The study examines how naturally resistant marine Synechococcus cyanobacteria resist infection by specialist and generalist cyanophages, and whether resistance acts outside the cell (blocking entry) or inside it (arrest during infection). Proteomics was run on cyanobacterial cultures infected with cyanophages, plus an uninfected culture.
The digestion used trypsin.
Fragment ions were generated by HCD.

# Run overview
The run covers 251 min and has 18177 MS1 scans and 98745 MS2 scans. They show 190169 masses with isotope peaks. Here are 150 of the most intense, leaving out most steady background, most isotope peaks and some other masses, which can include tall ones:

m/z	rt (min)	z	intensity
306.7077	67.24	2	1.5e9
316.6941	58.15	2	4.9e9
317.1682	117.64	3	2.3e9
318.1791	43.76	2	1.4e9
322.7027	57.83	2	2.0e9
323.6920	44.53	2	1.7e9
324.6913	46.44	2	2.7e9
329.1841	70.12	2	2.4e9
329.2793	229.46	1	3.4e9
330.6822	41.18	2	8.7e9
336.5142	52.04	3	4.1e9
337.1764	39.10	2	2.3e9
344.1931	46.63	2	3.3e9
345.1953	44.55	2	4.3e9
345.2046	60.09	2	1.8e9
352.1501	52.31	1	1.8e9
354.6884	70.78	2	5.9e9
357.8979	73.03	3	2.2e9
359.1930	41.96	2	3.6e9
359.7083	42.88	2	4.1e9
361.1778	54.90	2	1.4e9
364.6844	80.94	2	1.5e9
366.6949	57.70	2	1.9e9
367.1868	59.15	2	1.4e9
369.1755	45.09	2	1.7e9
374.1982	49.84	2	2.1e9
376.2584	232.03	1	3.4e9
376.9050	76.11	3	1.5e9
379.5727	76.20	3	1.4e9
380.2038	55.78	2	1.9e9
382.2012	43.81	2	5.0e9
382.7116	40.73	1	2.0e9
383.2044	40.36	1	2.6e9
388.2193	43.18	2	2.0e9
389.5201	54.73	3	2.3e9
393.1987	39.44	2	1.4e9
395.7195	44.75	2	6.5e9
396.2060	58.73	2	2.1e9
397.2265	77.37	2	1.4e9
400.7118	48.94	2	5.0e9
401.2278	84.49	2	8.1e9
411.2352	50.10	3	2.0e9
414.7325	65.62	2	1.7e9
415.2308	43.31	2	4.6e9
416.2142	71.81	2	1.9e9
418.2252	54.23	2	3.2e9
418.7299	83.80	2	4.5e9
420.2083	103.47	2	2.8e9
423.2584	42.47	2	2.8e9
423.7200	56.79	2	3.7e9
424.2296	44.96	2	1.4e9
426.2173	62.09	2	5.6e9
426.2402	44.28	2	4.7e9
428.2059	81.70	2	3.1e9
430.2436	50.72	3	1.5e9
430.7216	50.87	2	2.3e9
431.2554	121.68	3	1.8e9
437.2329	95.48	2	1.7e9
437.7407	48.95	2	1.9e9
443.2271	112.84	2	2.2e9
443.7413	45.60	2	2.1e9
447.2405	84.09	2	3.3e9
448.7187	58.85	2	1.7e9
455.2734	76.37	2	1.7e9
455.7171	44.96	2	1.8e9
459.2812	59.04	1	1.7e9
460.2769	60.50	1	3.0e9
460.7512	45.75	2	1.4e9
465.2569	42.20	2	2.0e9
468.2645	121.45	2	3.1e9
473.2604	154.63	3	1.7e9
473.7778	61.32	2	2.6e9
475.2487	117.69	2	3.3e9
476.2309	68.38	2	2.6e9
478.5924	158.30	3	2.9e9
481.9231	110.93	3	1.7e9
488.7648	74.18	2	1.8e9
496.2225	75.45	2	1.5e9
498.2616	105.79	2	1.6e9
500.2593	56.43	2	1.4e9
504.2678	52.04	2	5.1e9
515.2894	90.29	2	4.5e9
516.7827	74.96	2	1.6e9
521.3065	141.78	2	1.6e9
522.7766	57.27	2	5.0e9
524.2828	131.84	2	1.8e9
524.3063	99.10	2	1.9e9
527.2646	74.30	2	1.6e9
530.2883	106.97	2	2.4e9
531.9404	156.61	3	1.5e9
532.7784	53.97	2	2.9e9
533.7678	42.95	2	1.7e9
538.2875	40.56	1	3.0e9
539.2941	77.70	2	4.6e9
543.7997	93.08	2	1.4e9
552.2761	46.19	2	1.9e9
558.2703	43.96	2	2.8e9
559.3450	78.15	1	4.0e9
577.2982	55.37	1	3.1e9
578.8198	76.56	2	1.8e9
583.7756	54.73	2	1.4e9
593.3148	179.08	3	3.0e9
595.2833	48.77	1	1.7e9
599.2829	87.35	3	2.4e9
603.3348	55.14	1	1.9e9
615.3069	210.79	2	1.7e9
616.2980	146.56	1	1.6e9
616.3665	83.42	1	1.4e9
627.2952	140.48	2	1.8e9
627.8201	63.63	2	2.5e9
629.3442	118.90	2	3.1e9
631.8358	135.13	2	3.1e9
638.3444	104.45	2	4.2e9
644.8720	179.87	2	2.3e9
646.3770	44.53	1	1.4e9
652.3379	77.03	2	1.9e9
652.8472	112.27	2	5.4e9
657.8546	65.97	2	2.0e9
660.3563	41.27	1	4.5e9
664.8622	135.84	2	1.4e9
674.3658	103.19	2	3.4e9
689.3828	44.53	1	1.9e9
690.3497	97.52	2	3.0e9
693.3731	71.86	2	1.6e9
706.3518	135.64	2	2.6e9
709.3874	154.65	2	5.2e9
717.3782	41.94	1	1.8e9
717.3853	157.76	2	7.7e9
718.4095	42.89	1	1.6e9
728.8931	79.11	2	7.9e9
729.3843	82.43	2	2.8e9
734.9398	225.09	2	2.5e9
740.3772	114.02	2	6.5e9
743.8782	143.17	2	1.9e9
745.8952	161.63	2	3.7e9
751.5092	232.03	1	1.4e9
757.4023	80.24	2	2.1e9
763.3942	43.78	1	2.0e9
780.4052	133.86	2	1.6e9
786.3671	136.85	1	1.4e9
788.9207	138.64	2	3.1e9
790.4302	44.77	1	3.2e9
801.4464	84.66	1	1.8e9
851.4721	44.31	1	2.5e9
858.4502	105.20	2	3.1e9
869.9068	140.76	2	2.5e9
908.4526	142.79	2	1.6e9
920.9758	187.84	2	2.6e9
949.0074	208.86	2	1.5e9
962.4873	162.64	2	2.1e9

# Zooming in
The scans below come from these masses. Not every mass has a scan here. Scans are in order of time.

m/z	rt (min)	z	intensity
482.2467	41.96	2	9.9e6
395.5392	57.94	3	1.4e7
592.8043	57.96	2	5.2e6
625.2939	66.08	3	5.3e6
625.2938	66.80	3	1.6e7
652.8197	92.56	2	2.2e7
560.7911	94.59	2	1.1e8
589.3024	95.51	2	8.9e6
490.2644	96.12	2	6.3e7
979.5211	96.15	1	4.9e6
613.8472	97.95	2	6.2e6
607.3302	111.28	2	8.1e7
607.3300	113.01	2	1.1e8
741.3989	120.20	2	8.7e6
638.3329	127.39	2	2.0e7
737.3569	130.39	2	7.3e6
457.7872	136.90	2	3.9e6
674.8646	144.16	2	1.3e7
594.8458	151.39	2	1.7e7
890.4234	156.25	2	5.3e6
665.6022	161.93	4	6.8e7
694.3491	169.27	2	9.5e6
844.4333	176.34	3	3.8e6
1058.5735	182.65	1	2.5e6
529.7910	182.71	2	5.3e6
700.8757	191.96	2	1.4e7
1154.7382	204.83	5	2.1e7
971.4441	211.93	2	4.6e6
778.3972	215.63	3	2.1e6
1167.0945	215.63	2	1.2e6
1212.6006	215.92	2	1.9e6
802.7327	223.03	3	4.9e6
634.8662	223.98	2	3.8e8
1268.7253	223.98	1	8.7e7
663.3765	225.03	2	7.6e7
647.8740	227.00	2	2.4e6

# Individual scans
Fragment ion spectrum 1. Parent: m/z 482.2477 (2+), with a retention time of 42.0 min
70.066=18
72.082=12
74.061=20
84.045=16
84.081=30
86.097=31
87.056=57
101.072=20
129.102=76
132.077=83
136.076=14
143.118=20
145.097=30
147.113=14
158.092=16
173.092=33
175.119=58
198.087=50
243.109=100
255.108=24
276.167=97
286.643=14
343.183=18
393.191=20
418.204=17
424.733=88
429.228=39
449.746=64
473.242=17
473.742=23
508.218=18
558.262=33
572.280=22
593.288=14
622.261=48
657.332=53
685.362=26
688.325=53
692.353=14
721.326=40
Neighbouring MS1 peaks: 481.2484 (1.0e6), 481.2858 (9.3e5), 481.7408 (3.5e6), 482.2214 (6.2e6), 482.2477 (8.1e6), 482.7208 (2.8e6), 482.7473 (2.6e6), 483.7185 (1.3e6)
Labelled peaks:
mz,ion
175.12,y1 +R
276.17,y2 +T
593.29,y5 +TSE
692.35,y6 +V
424.73,y7^2 +R
688.33,b6
158.09,y1-17
255.11,b2-17
473.24,prec-18^2
72.08,immonium V
74.06,immonium T
84.05,immonium E-18
Proposed sequence: DRVTSETR
ID confidence: almost certain, 99%

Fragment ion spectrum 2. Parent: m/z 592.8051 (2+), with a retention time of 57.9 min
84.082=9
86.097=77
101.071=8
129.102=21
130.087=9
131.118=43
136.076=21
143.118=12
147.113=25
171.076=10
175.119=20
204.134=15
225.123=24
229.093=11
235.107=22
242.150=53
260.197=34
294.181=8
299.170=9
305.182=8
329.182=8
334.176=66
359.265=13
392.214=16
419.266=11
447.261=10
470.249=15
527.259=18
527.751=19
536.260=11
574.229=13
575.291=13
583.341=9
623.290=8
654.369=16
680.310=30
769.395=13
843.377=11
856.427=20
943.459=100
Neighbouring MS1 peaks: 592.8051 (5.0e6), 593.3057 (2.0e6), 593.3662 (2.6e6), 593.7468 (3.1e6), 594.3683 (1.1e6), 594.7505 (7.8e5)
Labelled peaks:
mz,ion
175.12,y1 +R
470.25,y4 +SHA
654.37,y6 +AL
769.40,y7 +D
856.43,y8 +S
943.46,y9 +S
536.26,y10^2 +Q
242.15,b2 +LQ
329.18,b3 +S
527.26,y10-18^2
527.75,y10-17^2
225.12,b2-17
86.10,immonium L/I
101.07,immonium Q
Proposed sequence: LQSSDALSHAR
ID confidence: almost certain, 99%

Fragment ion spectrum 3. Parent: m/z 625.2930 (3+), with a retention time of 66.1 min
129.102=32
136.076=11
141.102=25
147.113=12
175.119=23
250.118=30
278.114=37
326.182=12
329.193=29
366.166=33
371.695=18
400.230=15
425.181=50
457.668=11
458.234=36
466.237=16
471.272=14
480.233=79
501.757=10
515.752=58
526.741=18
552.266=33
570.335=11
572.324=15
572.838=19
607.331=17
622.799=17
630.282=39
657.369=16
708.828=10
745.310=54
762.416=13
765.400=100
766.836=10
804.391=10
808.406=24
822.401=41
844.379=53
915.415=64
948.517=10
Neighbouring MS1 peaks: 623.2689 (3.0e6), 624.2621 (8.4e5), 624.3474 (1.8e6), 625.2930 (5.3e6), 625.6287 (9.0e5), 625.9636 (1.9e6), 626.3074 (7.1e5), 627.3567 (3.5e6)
Labelled peaks:
mz,ion
175.12,y1 +R
329.19,y3 +PG
458.23,y4 +E
630.28,y6 +GD
745.31,y7 +D
844.38,y8 +V
915.42,y9 +A
526.74,y10^2 +H
766.84,y14^2
822.40,b7
480.23,b8^2 +H
515.75,b9^2 +A
622.80,b11^2 +VD
708.83,b13^2 +GD
804.39,b7-18
136.08,immonium Y
Proposed sequence: [Carbamidomethyl]-KGVSYTEHAVDGDEPGR
ID confidence: about even, 40%
Runners-up: K[Carbamidomethyl]GVSYTEHAVDGDEPGR (less likely, 10%); KGVSYTE[Carbamidomethyl]HAVDGDEPGR (less likely, 5%)
The site of the modification is ambiguous.

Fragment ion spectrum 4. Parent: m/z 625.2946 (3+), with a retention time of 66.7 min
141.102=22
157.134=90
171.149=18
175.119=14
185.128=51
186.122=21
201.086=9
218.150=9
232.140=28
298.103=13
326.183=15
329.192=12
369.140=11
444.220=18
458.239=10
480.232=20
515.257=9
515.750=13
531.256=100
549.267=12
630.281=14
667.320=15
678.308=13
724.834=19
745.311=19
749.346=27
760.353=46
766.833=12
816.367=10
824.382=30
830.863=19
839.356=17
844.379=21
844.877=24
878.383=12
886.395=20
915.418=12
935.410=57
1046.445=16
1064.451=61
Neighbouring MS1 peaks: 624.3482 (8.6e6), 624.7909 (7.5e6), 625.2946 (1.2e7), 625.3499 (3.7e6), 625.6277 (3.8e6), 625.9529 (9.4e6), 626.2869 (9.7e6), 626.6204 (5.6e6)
Labelled peaks:
mz,ion
175.12,y1 +R
232.14,y2 +G
329.19,y3 +P
458.24,y4 +E
630.28,y6 +GD
745.31,y7 +D
844.38,y8 +V
915.42,y9 +A
766.83,y14^2
816.37,y15^2 +V
844.88,y16^2 +G
186.12,b1 +[Carbamidomethyl]-K
480.23,b8^2
515.75,b9^2 +A
Proposed sequence: [Carbamidomethyl]-KGVSYTEHAVDGDEPGR
ID confidence: about even, 60%
Runners-up: K[Carbamidomethyl]GVSYTEHAVDGDEPGR (less likely, 30%)
The site of the modification is ambiguous.

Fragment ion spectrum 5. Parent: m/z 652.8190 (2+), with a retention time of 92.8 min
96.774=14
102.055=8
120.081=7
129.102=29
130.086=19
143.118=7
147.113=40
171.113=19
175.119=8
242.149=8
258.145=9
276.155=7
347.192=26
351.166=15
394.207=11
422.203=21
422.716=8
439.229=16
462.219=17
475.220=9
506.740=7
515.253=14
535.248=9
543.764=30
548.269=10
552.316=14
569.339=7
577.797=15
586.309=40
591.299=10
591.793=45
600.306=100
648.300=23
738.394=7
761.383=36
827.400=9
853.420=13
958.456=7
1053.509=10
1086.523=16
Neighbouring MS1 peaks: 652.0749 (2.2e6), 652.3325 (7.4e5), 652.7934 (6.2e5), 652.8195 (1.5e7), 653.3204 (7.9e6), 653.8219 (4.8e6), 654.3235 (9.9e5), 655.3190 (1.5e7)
Labelled peaks:
mz,ion
147.11,y1 +K
276.16,y2 +E
347.19,y3 +A
462.22,y4 +D
648.30,y5 +W
761.38,y6 +I
171.11,b2 +IG
242.15,b3 +A
129.10,y1-18
130.09,y1-17
258.15,y2-18
143.12,a2
102.06,immonium E
Proposed sequence: IGANM[Carbamidomethyl]IWDAEK
ID confidence: more likely than not, 70%

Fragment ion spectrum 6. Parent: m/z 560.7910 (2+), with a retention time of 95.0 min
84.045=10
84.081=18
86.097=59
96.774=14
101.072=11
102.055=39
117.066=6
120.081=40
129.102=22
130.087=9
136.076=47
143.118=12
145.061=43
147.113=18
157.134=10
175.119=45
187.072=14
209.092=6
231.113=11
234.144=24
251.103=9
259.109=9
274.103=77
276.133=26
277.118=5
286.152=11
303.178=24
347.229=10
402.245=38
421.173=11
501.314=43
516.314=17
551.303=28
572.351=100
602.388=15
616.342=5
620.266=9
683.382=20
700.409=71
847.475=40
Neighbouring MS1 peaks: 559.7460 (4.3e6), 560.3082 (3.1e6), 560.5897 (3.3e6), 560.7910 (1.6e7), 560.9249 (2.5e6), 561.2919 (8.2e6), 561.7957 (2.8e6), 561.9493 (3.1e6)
Labelled peaks:
mz,ion
175.12,y1 +R
303.18,y2 +Q
402.25,y3 +V
501.31,y4 +V
572.35,y5 +A
700.41,y6 +Q
847.48,y7 +F
145.06,b2 +SG
274.10,b3 +E
421.17,b4 +F
620.27,b6 +QA
286.15,y2-17
683.38,y6-17
117.07,a2
187.07,internal-GE
259.11,internal-EF-18
276.13,internal-FQ
277.12,internal-EF
84.05,immonium E-18
101.07,immonium Q
102.06,immonium E
120.08,immonium F
Proposed sequence: SGEFQAVVQR
ID confidence: almost certain, 99%

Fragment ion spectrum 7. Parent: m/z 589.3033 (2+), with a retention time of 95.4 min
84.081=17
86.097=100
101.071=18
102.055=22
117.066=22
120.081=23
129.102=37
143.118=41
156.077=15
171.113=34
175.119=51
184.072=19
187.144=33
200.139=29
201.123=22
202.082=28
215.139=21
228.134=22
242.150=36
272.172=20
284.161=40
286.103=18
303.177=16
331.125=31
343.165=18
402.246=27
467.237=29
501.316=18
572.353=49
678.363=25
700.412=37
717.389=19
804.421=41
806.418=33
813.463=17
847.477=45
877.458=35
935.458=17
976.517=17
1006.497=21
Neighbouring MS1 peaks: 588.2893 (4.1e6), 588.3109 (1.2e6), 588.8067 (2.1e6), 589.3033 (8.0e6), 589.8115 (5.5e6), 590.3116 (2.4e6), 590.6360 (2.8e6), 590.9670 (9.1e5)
Relative to scan 6, this peptide measures about 57.02 Da heavier. Shared peaks include scan 6's y1, y2, y3, y4, y5, y6 and y7. Moved by the same mass: that scan's b2 to 202.08, b3 to 331.13.
Labelled peaks:
mz,ion
175.12,y1 +R
303.18,y2 +Q
402.25,y3 +V
501.32,y4 +V
572.35,y5 +A
700.41,y6 +Q
847.48,y7 +F
976.52,y8 +E
202.08,b2 +[Carbamidomethyl]-SG
331.13,b3 +E
184.07,b2-18
117.07,a1
101.07,immonium Q
102.06,immonium E
120.08,immonium F
Proposed sequence: [Carbamidomethyl]-SGEFQAVVQR
ID confidence: more likely than not, 70%

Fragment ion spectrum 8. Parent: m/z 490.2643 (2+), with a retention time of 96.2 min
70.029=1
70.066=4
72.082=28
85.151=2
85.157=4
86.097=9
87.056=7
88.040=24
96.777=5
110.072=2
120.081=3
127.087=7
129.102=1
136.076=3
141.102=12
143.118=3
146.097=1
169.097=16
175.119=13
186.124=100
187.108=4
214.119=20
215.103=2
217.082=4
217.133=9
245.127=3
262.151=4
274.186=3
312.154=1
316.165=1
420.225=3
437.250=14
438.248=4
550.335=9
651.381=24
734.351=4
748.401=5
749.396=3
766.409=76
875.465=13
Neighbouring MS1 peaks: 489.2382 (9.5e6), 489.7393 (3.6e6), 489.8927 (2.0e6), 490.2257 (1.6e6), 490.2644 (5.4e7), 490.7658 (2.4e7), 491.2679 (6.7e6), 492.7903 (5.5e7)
Labelled peaks:
mz,ion
175.12,y1 +R
274.19,y2 +V
437.25,y3 +Y
550.34,y4 +L
651.38,y5 +T
766.41,y6 +D
214.12,b2 +NV
420.23,y3-17
748.40,y6-18
87.06,a1
186.12,a2
187.11,internal-VD-28
215.10,internal-VD
217.08,internal-DT
72.08,immonium V
86.10,immonium L/I
88.04,immonium D
136.08,immonium Y
Proposed sequence: NVDTLYVR
ID confidence: almost certain, 99%

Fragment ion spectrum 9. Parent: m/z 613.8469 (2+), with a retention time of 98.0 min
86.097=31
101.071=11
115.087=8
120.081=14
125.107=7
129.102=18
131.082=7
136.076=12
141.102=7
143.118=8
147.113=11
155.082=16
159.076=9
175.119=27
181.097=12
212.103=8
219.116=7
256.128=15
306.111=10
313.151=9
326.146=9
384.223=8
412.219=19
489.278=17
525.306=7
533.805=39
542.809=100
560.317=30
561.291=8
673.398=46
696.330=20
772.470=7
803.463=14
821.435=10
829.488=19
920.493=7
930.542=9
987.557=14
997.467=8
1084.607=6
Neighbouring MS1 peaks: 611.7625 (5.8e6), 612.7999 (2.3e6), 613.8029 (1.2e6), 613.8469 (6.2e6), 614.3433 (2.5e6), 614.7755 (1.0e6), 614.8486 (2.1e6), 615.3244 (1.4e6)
Labelled peaks:
mz,ion
175.12,y1 +R
489.28,y5
560.32,y6 +A
673.40,y7 +I
772.47,y8 +V
829.49,y9 +G
930.54,y10 +T
987.56,y11 +G
1084.61,y12 +P
542.81,y12^2
533.81,y12-18^2
115.09,a2
131.08,internal-GT-28
155.08,internal-PG
159.08,internal-GT
256.13,internal-PGT
313.15,internal-PGTG
412.22,internal-PGTGV
525.31,internal-PGTGVI
86.10,immonium L/I
Proposed sequence: AAPGTGVIAGGSIR
ID confidence: almost certain, 99%

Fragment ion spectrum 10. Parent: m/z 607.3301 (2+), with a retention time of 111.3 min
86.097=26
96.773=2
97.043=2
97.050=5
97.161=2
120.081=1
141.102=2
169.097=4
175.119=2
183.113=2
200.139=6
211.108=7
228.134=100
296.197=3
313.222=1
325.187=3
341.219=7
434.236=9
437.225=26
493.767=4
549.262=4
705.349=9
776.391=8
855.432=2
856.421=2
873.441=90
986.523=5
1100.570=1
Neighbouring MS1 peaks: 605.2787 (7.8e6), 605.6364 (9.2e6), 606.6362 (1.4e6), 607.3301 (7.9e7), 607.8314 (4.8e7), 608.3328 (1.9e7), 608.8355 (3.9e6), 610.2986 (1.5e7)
Labelled peaks:
mz,ion
175.12,y1 +R
434.24,y4 +TGT
549.26,y5 +D
705.35,y7 +GV
776.39,y8 +A
873.44,y9 +P
437.23,y9^2
986.52,y10 +I
493.77,y10^2
1100.57,y11 +N
228.13,b2 +IN
341.22,b3 +I
855.43,y9-18
856.42,y9-17
211.11,b2-17
200.14,a2
313.22,a3
141.10,internal-PA-28
169.10,internal-PA
325.19,internal-NIP
86.10,immonium L/I
Proposed sequence: INIPAGVDTGTR
ID confidence: almost certain, 99%

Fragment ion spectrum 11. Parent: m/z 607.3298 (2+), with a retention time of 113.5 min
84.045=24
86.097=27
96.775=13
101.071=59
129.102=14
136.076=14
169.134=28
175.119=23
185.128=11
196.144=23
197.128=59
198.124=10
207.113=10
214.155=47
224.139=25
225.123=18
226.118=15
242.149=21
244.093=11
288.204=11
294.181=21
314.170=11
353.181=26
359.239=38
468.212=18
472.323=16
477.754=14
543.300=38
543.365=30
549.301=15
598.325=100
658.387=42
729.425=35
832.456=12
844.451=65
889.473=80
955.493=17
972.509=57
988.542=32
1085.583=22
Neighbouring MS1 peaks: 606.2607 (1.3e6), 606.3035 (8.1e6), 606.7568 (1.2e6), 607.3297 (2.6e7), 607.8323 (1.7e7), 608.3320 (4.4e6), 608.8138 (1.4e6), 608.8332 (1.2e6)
Labelled peaks:
mz,ion
175.12,y1 +R
288.20,y2 +L
359.24,y3 +A
472.32,y4 +I
543.37,y5 +A
658.39,y6 +D
729.43,y7 +A
844.45,y8 +D
972.51,y9 +Q
543.30,y10^2 +L
242.15,b2 +QL
477.75,y9-18^2
224.14,b2-18
225.12,b2-17
353.18,b3-17
468.21,b4-17
101.07,a1
214.16,a2
598.33,prec-18^2
185.13,internal-AI
244.09,internal-QD
84.05,immonium Q-17
86.10,immonium L/I
Proposed sequence: QLQDADAIALR
ID confidence: almost certain, 99%

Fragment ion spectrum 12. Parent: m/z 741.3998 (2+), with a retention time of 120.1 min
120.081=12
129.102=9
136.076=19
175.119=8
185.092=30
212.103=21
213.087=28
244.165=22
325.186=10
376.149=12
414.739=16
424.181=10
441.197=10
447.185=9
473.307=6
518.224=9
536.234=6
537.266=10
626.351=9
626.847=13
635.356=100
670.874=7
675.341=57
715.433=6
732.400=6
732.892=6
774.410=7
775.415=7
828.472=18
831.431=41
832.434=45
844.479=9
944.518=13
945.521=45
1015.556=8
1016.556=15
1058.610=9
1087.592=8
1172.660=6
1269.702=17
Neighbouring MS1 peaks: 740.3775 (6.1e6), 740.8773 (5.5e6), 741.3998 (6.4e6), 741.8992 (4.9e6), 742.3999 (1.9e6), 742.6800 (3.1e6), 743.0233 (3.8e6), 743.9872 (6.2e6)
Labelled peaks:
mz,ion
244.17,y2 +PK
473.31,y4 +TK
715.43,y6 +LE
844.48,y7 +E
945.52,y8 +T
1058.61,y9 +L
1172.66,y10 +N
1269.70,y11 +P
635.36,y11^2
670.87,y12^2 +A
213.09,b2 +[Delta:H(2)C(2)]-DA
424.18,b4 +PN
537.27,b5 +L
129.10,y1-18
626.35,y11-18^2
626.85,y11-17^2
185.09,a2
212.10,internal-PN
325.19,internal-PNL
Proposed sequence: [Delta:H(2)C(2)]-DAPNLTELETKPK
ID confidence: more likely than not, 80%

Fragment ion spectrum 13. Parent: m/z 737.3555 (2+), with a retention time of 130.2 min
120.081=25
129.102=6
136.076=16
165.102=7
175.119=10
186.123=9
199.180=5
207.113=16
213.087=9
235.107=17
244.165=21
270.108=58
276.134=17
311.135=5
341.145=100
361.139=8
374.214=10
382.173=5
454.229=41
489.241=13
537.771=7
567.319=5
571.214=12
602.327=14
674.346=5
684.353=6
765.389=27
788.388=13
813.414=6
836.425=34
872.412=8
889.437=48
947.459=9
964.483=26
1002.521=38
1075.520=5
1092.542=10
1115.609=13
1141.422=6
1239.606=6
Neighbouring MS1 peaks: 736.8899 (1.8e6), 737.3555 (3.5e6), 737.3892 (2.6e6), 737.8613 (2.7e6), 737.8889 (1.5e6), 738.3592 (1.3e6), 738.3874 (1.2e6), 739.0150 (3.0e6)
Labelled peaks:
mz,ion
175.12,y1 +R
374.21,y3 +QA
489.24,y4 +D
602.33,y5 +I
765.39,y6 +Y
836.43,y7 +A
964.48,y8 +Q
1092.54,y9 +Q
1239.61,y10 +F
235.11,b2 +AY
382.17,b3 +F
947.46,y8-17
1075.52,y9-17
537.77,y9-18^2
207.11,a2
120.08,immonium F
136.08,immonium Y
Proposed sequence: AYFQQAYIDQAR
ID confidence: highly likely, 90%

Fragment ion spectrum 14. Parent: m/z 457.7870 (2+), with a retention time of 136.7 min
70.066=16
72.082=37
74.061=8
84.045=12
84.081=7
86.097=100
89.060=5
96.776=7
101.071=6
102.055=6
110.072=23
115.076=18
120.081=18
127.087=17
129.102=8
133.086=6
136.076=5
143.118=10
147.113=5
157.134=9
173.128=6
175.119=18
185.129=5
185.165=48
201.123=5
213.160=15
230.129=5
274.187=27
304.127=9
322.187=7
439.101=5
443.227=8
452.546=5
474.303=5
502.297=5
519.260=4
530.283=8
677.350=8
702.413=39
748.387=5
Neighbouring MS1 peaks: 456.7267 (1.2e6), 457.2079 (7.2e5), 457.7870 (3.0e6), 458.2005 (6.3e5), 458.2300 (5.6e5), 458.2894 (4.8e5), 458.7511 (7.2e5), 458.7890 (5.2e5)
Labelled peaks:
mz,ion
175.12,y1 +R
274.19,y2 +V
502.30,y4 +ID
702.41,y6 +SL
213.16,b2 +IV
185.17,a2
173.13,internal-SL-28
201.12,internal-SL
72.08,immonium V
86.10,immonium L/I
Proposed sequence: IVSLIDVR
ID confidence: highly likely, 95%

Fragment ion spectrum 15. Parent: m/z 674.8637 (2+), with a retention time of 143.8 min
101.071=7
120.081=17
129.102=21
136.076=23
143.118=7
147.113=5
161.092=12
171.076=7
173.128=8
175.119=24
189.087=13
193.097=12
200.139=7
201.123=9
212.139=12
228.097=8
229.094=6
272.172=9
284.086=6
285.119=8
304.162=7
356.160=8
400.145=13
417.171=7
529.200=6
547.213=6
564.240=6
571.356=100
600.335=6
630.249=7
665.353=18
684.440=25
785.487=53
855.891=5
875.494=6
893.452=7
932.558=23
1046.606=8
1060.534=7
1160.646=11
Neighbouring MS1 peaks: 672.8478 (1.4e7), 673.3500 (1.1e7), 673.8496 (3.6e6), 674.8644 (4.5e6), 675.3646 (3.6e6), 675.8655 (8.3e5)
Labelled peaks:
mz,ion
175.12,y1 +R
571.36,y5
684.44,y6 +I
785.49,y7 +T
932.56,y8 +F
1046.61,y9 +N
1160.65,y11 +GG
189.09,b2 +TS
417.17,b5 +GGN
564.24,b6 +F
171.08,b2-18
228.10,b3-18
285.12,b4-18
400.15,b5-17
547.21,b6-17
161.09,a2
173.13,internal-TV-28
201.12,internal-TV
229.09,internal-GGN
120.08,immonium F
Proposed sequence: TSGGNFTIPTVVR
ID confidence: almost certain, 99%

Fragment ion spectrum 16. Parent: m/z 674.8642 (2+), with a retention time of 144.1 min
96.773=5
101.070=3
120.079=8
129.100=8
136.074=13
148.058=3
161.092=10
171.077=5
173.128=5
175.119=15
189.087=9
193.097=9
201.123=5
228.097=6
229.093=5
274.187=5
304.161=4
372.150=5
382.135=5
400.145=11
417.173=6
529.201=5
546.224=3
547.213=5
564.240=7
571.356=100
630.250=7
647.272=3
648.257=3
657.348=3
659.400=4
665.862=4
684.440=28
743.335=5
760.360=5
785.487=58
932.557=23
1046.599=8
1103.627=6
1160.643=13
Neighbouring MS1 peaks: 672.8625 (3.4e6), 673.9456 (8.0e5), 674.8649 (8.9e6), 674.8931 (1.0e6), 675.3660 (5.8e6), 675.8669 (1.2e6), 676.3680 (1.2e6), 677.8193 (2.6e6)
The same precursor as scan 15 and at about the same time. Recurring here: that scan's b6, y1, y5, y6, y7, y8, y9 and y11.
Labelled peaks:
mz,ion
175.12,y1 +R
274.19,y2 +V
571.36,y5 +PTV
684.44,y6 +I
785.49,y7 +T
932.56,y8 +F
1046.60,y9 +N
1103.63,y10 +G
1160.64,y11 +G
189.09,b2 +TS
417.17,b5 +GGN
564.24,b6 +F
171.08,b2-18
228.10,b3-18
400.15,b5-17
547.21,b6-17
647.27,b7-18
648.26,b7-17
760.36,b8-18
161.09,a2
665.86,prec-18^2
173.13,internal-TV-28
201.12,internal-TV
229.09,internal-GGN
120.08,immonium F
Proposed sequence: TSGGNFTIPTVVR
ID confidence: almost certain, 99%

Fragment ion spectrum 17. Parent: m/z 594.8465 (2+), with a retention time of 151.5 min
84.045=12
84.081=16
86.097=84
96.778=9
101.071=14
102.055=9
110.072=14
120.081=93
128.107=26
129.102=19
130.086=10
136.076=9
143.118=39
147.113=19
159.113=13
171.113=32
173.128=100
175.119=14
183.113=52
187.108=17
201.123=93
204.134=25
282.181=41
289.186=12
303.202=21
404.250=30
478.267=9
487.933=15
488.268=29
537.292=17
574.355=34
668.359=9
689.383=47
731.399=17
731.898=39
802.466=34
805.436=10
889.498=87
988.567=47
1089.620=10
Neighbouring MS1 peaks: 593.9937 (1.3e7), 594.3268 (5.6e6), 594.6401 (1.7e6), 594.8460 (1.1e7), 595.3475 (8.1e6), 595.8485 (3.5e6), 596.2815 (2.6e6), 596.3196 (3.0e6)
Labelled peaks: none made
Proposed sequence: unidentified

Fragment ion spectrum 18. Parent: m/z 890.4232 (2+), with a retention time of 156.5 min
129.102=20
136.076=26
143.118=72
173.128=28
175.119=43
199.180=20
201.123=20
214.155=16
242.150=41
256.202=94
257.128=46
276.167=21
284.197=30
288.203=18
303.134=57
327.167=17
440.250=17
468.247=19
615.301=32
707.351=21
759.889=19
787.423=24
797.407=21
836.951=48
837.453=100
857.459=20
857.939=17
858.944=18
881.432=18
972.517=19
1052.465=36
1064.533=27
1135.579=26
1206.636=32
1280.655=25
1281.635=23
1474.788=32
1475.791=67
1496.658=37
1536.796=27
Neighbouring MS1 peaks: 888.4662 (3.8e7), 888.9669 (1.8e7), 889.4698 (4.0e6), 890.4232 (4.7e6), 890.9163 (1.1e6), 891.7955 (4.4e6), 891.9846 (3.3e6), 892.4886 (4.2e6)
Labelled peaks:
mz,ion
175.12,y1 +R
707.35,y6
1052.47,y9 +TED
1496.66,y13
284.20,b2 +[Carbamidomethyl]-LL
615.30,b5 +TDD
143.12,a1
256.20,a2
Proposed sequence: [Carbamidomethyl]-LLTDDITEDALNSM[Oxidation]R
ID confidence: less likely, 35%

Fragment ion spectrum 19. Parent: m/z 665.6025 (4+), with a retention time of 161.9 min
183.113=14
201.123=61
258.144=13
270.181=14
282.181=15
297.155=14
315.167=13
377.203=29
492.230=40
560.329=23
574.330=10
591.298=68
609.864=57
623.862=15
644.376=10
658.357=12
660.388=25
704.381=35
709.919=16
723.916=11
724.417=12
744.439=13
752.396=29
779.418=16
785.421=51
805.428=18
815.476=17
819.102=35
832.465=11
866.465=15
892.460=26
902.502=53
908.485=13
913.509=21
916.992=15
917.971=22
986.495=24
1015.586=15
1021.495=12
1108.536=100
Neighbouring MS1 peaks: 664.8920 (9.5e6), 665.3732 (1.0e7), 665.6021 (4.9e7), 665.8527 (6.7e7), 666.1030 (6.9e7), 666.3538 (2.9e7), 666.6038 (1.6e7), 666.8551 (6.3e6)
Labelled peaks: none made
Proposed sequence: unidentified

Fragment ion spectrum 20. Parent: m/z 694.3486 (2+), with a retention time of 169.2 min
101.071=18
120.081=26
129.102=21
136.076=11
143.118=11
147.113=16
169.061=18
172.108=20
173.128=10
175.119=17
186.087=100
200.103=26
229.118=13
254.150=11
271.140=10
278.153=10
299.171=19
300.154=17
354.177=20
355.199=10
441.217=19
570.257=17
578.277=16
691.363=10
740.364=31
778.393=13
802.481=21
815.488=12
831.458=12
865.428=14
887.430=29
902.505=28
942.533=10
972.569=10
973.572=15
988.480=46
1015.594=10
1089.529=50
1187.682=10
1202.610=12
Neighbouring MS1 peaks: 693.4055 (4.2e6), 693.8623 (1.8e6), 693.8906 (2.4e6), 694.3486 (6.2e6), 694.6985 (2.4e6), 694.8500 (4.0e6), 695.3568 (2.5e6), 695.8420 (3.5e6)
Labelled peaks:
mz,ion
147.11,y1 +K
278.15,y2 +M
441.22,y3 +Y
570.26,y4 +E
740.36,y6 +GI
887.43,y7 +F
988.48,y8 +T
1089.53,y9 +T
1202.61,y10 +L
186.09,b2 +AN
299.17,b3 +L
129.10,y1-18
169.06,b2-17
300.15,internal-GIE
120.08,immonium F
136.08,immonium Y
Proposed sequence: ANLTTFGIEYMK
ID confidence: almost certain, 99%

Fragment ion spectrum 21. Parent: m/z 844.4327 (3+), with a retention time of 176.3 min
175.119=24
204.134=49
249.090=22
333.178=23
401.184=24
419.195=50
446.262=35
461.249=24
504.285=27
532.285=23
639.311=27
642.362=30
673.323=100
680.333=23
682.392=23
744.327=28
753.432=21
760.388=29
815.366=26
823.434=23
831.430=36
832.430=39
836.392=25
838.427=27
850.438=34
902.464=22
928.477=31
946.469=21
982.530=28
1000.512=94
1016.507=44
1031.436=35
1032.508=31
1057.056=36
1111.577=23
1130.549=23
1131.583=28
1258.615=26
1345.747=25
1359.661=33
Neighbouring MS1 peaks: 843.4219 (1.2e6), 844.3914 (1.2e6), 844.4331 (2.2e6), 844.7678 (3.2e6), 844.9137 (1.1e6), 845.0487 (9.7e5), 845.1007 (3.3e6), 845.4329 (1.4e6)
Labelled peaks:
mz,ion
204.13,y2 +GK
333.18,y3 +E
446.26,y4 +L
682.39,y6 +HV
753.43,y7 +A
982.53,y9 +TQ
1111.58,y10 +E
1258.62,y11 +M[Oxidation]
1359.66,y12 +T
680.33,y12^2
850.44,y16^2
928.48,y18^2 +GV
1000.51,y20^2 +GS
1057.06,y21^2 +I
419.20,b4
532.29,b5 +I
832.43,b9
946.47,b11 +GG
401.18,b4-18
504.29,a5
838.43,prec-18^3
249.09,internal-TM[Oxidation]
Proposed sequence: IGTM[Oxidation]IGSGVGGLLTM[Oxidation]ETQAHVLEGK
ID confidence: almost certain, 99%

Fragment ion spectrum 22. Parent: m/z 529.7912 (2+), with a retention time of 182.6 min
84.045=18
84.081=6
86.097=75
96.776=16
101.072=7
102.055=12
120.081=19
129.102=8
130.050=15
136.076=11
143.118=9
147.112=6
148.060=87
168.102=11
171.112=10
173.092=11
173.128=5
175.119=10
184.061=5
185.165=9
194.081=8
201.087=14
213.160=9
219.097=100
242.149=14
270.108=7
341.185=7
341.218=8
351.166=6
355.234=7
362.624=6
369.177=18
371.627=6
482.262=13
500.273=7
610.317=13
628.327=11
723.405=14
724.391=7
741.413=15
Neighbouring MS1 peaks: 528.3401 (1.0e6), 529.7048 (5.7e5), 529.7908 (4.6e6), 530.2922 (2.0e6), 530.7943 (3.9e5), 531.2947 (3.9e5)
Labelled peaks:
mz,ion
148.06,y1 +E
219.10,y2 +A
201.09,b2 +EA
500.27,b5 +SVL
628.33,b6 +Q
741.41,b7 +L
130.05,y1-18
270.11,b3-18
369.18,b4-18
482.26,b5-18
610.32,b6-18
723.41,b7-18
724.39,b7-17
102.06,a1
173.09,a2
143.12,internal-VA-28
171.11,internal-VA
185.17,internal-VL-28
213.16,internal-VL
242.15,internal-LQ
341.22,internal-VLQ
355.23,internal-LQL
84.05,immonium E-18
86.10,immonium L/I
101.07,immonium Q
Proposed sequence: EASVLQLVAE
ID confidence: almost certain, 99%

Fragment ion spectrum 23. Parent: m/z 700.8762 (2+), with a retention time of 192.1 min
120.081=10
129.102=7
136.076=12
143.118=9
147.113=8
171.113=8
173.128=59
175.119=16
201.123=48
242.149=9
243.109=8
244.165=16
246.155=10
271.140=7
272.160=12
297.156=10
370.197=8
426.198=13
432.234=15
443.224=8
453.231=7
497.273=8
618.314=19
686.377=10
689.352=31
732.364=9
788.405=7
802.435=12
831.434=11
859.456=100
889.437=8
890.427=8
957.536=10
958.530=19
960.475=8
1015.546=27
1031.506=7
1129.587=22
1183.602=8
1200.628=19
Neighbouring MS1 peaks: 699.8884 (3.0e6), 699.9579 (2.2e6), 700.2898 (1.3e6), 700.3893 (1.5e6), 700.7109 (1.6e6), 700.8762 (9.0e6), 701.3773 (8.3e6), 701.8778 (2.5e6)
Labelled peaks:
mz,ion
175.12,y1 +R
246.16,y2 +A
432.23,y3 +W
618.31,y4 +W
689.35,y5 +A
802.44,y6 +L
859.46,y7 +G
958.53,y8 +V
1015.55,y9 +G
1129.59,y10 +N
1200.63,y11 +A
201.12,b2 +SL
272.16,b3 +A
443.22,b5 +NG
1183.60,y11-17
426.20,b5-17
173.13,a2
244.17,a3
143.12,internal-GL-28
171.11,internal-GL
242.15,internal-GLA
243.11,internal-ANG
271.14,internal-NGV
Proposed sequence: SLANGVGLAWWAR
ID confidence: almost certain, 99%

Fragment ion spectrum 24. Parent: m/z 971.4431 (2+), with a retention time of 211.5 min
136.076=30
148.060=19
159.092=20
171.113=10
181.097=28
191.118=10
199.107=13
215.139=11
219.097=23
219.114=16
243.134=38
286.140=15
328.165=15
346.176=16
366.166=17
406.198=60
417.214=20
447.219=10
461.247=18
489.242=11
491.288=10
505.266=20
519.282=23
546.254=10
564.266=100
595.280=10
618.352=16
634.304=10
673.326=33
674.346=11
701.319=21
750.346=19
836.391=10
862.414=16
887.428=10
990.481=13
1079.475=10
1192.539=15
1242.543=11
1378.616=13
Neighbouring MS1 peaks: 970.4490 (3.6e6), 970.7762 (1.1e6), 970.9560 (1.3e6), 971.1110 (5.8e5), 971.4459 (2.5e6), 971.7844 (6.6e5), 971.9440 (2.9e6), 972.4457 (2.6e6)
Labelled peaks:
mz,ion
148.06,y1 +E
219.10,y2 +A
366.17,y3 +F
564.27,y5 +PT
750.35,y6 +W
243.13,b2 +IE
406.20,b3 +Y
519.28,b4 +I
618.35,b5 +V
862.41,b7 +ED
990.48,b9 +GA
1192.54,b11 +SD
1378.62,b12 +W
546.25,y5-18
215.14,a2
491.29,a4
171.11,internal-PT-28
181.10,internal-PT-18
191.12,internal-FA-28
199.11,internal-PT
219.11,internal-FA
328.17,internal-PTF-18
346.18,internal-PTF
417.21,internal-PTFA
505.27,internal-EYIV
136.08,immonium Y
159.09,immonium W
Proposed sequence: IEYIVEDGASDWPTFAE
ID confidence: almost certain, 99%

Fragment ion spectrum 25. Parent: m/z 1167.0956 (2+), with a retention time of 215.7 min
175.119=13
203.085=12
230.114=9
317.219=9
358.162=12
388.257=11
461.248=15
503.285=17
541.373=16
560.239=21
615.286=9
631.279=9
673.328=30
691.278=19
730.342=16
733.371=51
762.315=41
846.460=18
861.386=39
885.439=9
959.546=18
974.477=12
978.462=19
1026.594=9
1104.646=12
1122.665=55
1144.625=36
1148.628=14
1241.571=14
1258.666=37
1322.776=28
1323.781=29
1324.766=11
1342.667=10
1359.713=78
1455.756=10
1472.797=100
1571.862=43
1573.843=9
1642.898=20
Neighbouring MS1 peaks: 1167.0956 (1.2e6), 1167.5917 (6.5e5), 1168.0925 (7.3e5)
Labelled peaks:
mz,ion
317.22,y3 +GLK
388.26,y4 +A
503.29,y5 +D
733.37,y7 +TE
846.46,y8 +I
959.55,y9 +L
1144.63,y11 +GQ
1258.67,y12 +N
1359.71,y13 +T
1472.80,y14 +L
1571.86,y15 +V
1642.90,y16 +A
203.09,b2 +AM
560.24,b5 +LED
691.28,b6 +M
762.32,b7 +A
861.39,b8 +V
974.48,b9 +L
1342.67,y13-17
1455.76,y14-17
358.16,internal-LED
Proposed sequence: AMLEDMAVLTNGQLITEDAGLK
ID confidence: almost certain, 99%

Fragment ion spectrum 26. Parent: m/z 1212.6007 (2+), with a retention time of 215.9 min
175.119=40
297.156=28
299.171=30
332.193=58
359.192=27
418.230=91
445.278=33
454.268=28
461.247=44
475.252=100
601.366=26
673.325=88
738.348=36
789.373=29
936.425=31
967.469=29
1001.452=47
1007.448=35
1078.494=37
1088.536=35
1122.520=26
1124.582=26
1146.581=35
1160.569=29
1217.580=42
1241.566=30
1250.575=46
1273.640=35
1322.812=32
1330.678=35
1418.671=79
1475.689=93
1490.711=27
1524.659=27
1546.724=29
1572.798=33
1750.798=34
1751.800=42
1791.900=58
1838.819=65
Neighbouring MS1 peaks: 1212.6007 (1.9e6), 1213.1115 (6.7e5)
Labelled peaks:
mz,ion
175.12,y1 +R
789.37,y7
936.43,y8 +M[Oxidation]
1007.45,y9 +A
1078.49,y10 +A
1250.58,y12 +TA
1750.80,y18
359.19,b4
454.27,b5-18
1751.80,y18 M+1
Proposed sequence: TSVALLSGGLDSATAAAM[Oxidation]ALEEGDR selected as M+2
ID confidence: highly likely, 90%

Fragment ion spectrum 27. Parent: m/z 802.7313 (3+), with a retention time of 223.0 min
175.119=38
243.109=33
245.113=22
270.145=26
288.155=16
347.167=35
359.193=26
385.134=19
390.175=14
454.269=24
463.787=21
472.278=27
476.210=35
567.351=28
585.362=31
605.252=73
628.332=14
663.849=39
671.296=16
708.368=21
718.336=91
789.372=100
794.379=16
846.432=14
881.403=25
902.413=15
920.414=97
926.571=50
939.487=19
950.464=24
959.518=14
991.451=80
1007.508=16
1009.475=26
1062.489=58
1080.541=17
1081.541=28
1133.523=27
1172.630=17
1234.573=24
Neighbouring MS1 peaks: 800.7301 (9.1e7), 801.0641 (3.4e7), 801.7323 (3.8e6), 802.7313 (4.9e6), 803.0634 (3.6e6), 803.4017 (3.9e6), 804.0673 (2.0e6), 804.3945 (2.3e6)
Labelled peaks:
mz,ion
175.12,y1 +R
347.17,y3 +GD
476.21,y4 +E
605.25,y5 +E
718.34,y6 +L
789.37,y7 +A
920.41,y8 +M
991.45,y9 +A
1062.49,y10 +A
1133.52,y11 +A
1234.57,y12 +T
288.16,b3 +TSV
359.19,b4 +A
472.28,b5 +L
585.36,b6 +L
270.15,b3-18
454.27,b5-18
567.35,b6-18
Proposed sequence: TSVALLSGGLDSATAAAMALEEGDR
ID confidence: almost certain, 99%

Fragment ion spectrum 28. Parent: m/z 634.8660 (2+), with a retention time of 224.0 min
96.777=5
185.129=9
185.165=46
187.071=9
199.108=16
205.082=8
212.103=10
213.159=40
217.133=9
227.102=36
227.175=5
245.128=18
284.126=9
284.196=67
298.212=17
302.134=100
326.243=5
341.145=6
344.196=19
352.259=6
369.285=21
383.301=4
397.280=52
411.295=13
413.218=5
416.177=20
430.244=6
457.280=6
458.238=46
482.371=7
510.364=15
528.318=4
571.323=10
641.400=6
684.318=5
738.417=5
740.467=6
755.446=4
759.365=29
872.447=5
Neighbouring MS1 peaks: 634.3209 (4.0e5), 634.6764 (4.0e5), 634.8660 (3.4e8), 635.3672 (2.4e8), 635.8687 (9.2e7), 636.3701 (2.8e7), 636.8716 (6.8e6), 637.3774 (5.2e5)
Labelled peaks:
mz,ion
205.08,y2 +EG
302.13,y3 +P
416.18,y4 +N
759.37,y7 +PFV
872.45,y8 +L
213.16,b2 +IV
284.20,b3 +A
397.28,b4 +L
510.36,b5 +L
187.07,y2-18
284.13,y3-18
185.17,a2
369.29,a4
482.37,a5
185.13,internal-AL
199.11,internal-PE-28
212.10,internal-NP
217.13,internal-PF-28
227.10,internal-PE
227.18,internal-LL
245.13,internal-PF
298.21,internal-ALL
341.15,internal-NPE
344.20,internal-PFV
457.28,internal-LPFV
458.24,internal-PFVN
Proposed sequence: IVALLPFVNPEG
ID confidence: almost certain, 99%

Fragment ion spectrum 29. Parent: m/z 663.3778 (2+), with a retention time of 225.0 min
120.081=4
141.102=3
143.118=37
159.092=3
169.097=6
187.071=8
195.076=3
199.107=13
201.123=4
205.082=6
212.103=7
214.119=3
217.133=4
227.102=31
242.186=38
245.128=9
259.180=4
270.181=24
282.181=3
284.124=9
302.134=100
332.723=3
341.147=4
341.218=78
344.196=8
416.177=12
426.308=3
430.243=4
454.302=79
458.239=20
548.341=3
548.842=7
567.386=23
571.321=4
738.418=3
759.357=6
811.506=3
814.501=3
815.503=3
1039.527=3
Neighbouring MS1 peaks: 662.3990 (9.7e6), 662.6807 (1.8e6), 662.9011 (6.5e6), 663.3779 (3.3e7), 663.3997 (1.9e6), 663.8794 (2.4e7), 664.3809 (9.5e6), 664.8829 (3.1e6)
Against scan 28, the neutral mass is about 57.02 Da heavier. Shared peaks include that scan's y2, y3 and y4. Moved by the same mass: that scan's b2 to 270.18, b3 to 341.22, b4 to 454.30, b5 to 567.39.
Labelled peaks:
mz,ion
205.08,y2 +EG
302.13,y3 +P
416.18,y4 +N
270.18,b2 +[Carbamidomethyl]-IV
341.22,b3 +A
454.30,b4 +L
567.39,b5 +L
811.51,b7 +PF
187.07,y2-18
284.12,y3-18
143.12,a1
242.19,a2
426.31,a4
199.11,internal-PE-28
212.10,internal-NP
214.12,internal-VN
217.13,internal-PF-28
227.10,internal-PE
245.13,internal-PF
341.15,internal-NPE
344.20,internal-PFV
458.24,internal-PFVN
120.08,immonium F
Proposed sequence: [Carbamidomethyl]-IVALLPFVNPEG
ID confidence: more likely than not, 75%

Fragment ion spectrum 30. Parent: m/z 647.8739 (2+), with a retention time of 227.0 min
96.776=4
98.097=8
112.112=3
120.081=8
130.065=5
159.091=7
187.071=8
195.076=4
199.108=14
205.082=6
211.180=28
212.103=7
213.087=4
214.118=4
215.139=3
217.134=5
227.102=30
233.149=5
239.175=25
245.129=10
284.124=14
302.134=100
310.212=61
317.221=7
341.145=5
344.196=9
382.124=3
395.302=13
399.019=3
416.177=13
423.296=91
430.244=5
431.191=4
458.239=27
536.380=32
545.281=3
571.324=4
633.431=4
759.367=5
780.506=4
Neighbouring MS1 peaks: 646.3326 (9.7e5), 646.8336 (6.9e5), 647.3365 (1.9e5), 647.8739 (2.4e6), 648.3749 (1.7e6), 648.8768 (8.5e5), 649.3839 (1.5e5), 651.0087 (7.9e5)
Relative to scan 28, this peptide measures about 26.02 Da heavier. The peaks in common include that scan's y2, y3, y4 and y7. Shifted by that mass: that scan's b2 to 239.18, b3 to 310.21, b4 to 423.30, b5 to 536.38.
Labelled peaks:
mz,ion
205.08,y2 +EG
302.13,y3 +P
416.18,y4 +N
759.37,y7 +PFV
239.18,b2 +[Delta:H(2)C(2)]-IV
310.21,b3 +A
423.30,b4 +L
536.38,b5 +L
633.43,b6 +P
780.51,b7 +F
187.07,y2-18
284.12,y3-18
112.11,a1
211.18,a2
395.30,a4
199.11,internal-PE-28
212.10,internal-NP
214.12,internal-VN
217.13,internal-PF-28
227.10,internal-PE
245.13,internal-PF
341.15,internal-NPE
344.20,internal-PFV
458.24,internal-PFVN
120.08,immonium F
Proposed sequence: [Delta:H(2)C(2)]-IVALLPFVNPEG
ID confidence: highly likely, 90%

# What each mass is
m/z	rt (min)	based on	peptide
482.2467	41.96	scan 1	DRVTSETR
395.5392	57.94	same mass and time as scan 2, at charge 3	LQSSDALSHAR
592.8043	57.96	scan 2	LQSSDALSHAR
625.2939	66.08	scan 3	[Carbamidomethyl]-KGVSYTEHAVDGDEPGR (only a guess)
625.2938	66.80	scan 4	[Carbamidomethyl]-KGVSYTEHAVDGDEPGR (site uncertain)
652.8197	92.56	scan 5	IGANM[Carbamidomethyl]IWDAEK (uncertain)
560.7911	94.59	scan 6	SGEFQAVVQR
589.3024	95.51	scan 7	[Carbamidomethyl]-SGEFQAVVQR (uncertain)
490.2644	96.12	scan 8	NVDTLYVR
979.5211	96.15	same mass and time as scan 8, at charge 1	NVDTLYVR
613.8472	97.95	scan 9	AAPGTGVIAGGSIR
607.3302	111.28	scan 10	INIPAGVDTGTR
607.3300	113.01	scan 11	QLQDADAIALR
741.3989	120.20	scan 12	[Delta:H(2)C(2)]-DAPNLTELETKPK (uncertain)
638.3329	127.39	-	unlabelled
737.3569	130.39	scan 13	AYFQQAYIDQAR
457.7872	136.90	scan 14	IVSLIDVR
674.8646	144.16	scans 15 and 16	TSGGNFTIPTVVR
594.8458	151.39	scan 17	unlabelled
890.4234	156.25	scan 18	[Carbamidomethyl]-LLTDDITEDALNSM[Oxidation]R (only a guess)
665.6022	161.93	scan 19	unlabelled
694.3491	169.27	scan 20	ANLTTFGIEYMK
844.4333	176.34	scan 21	IGTM[Oxidation]IGSGVGGLLTM[Oxidation]ETQAHVLEGK
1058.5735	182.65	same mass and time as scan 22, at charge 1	EASVLQLVAE
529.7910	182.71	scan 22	EASVLQLVAE
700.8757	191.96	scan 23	SLANGVGLAWWAR
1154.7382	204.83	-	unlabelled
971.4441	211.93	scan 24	IEYIVEDGASDWPTFAE
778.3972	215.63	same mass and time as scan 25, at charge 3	AMLEDMAVLTNGQLITEDAGLK
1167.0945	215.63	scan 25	AMLEDMAVLTNGQLITEDAGLK
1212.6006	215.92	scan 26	TSVALLSGGLDSATAAAM[Oxidation]ALEEGDR selected as M+2
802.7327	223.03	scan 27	TSVALLSGGLDSATAAAMALEEGDR
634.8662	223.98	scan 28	IVALLPFVNPEG
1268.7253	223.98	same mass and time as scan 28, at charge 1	IVALLPFVNPEG
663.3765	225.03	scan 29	[Carbamidomethyl]-IVALLPFVNPEG (uncertain)
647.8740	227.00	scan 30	[Delta:H(2)C(2)]-IVALLPFVNPEG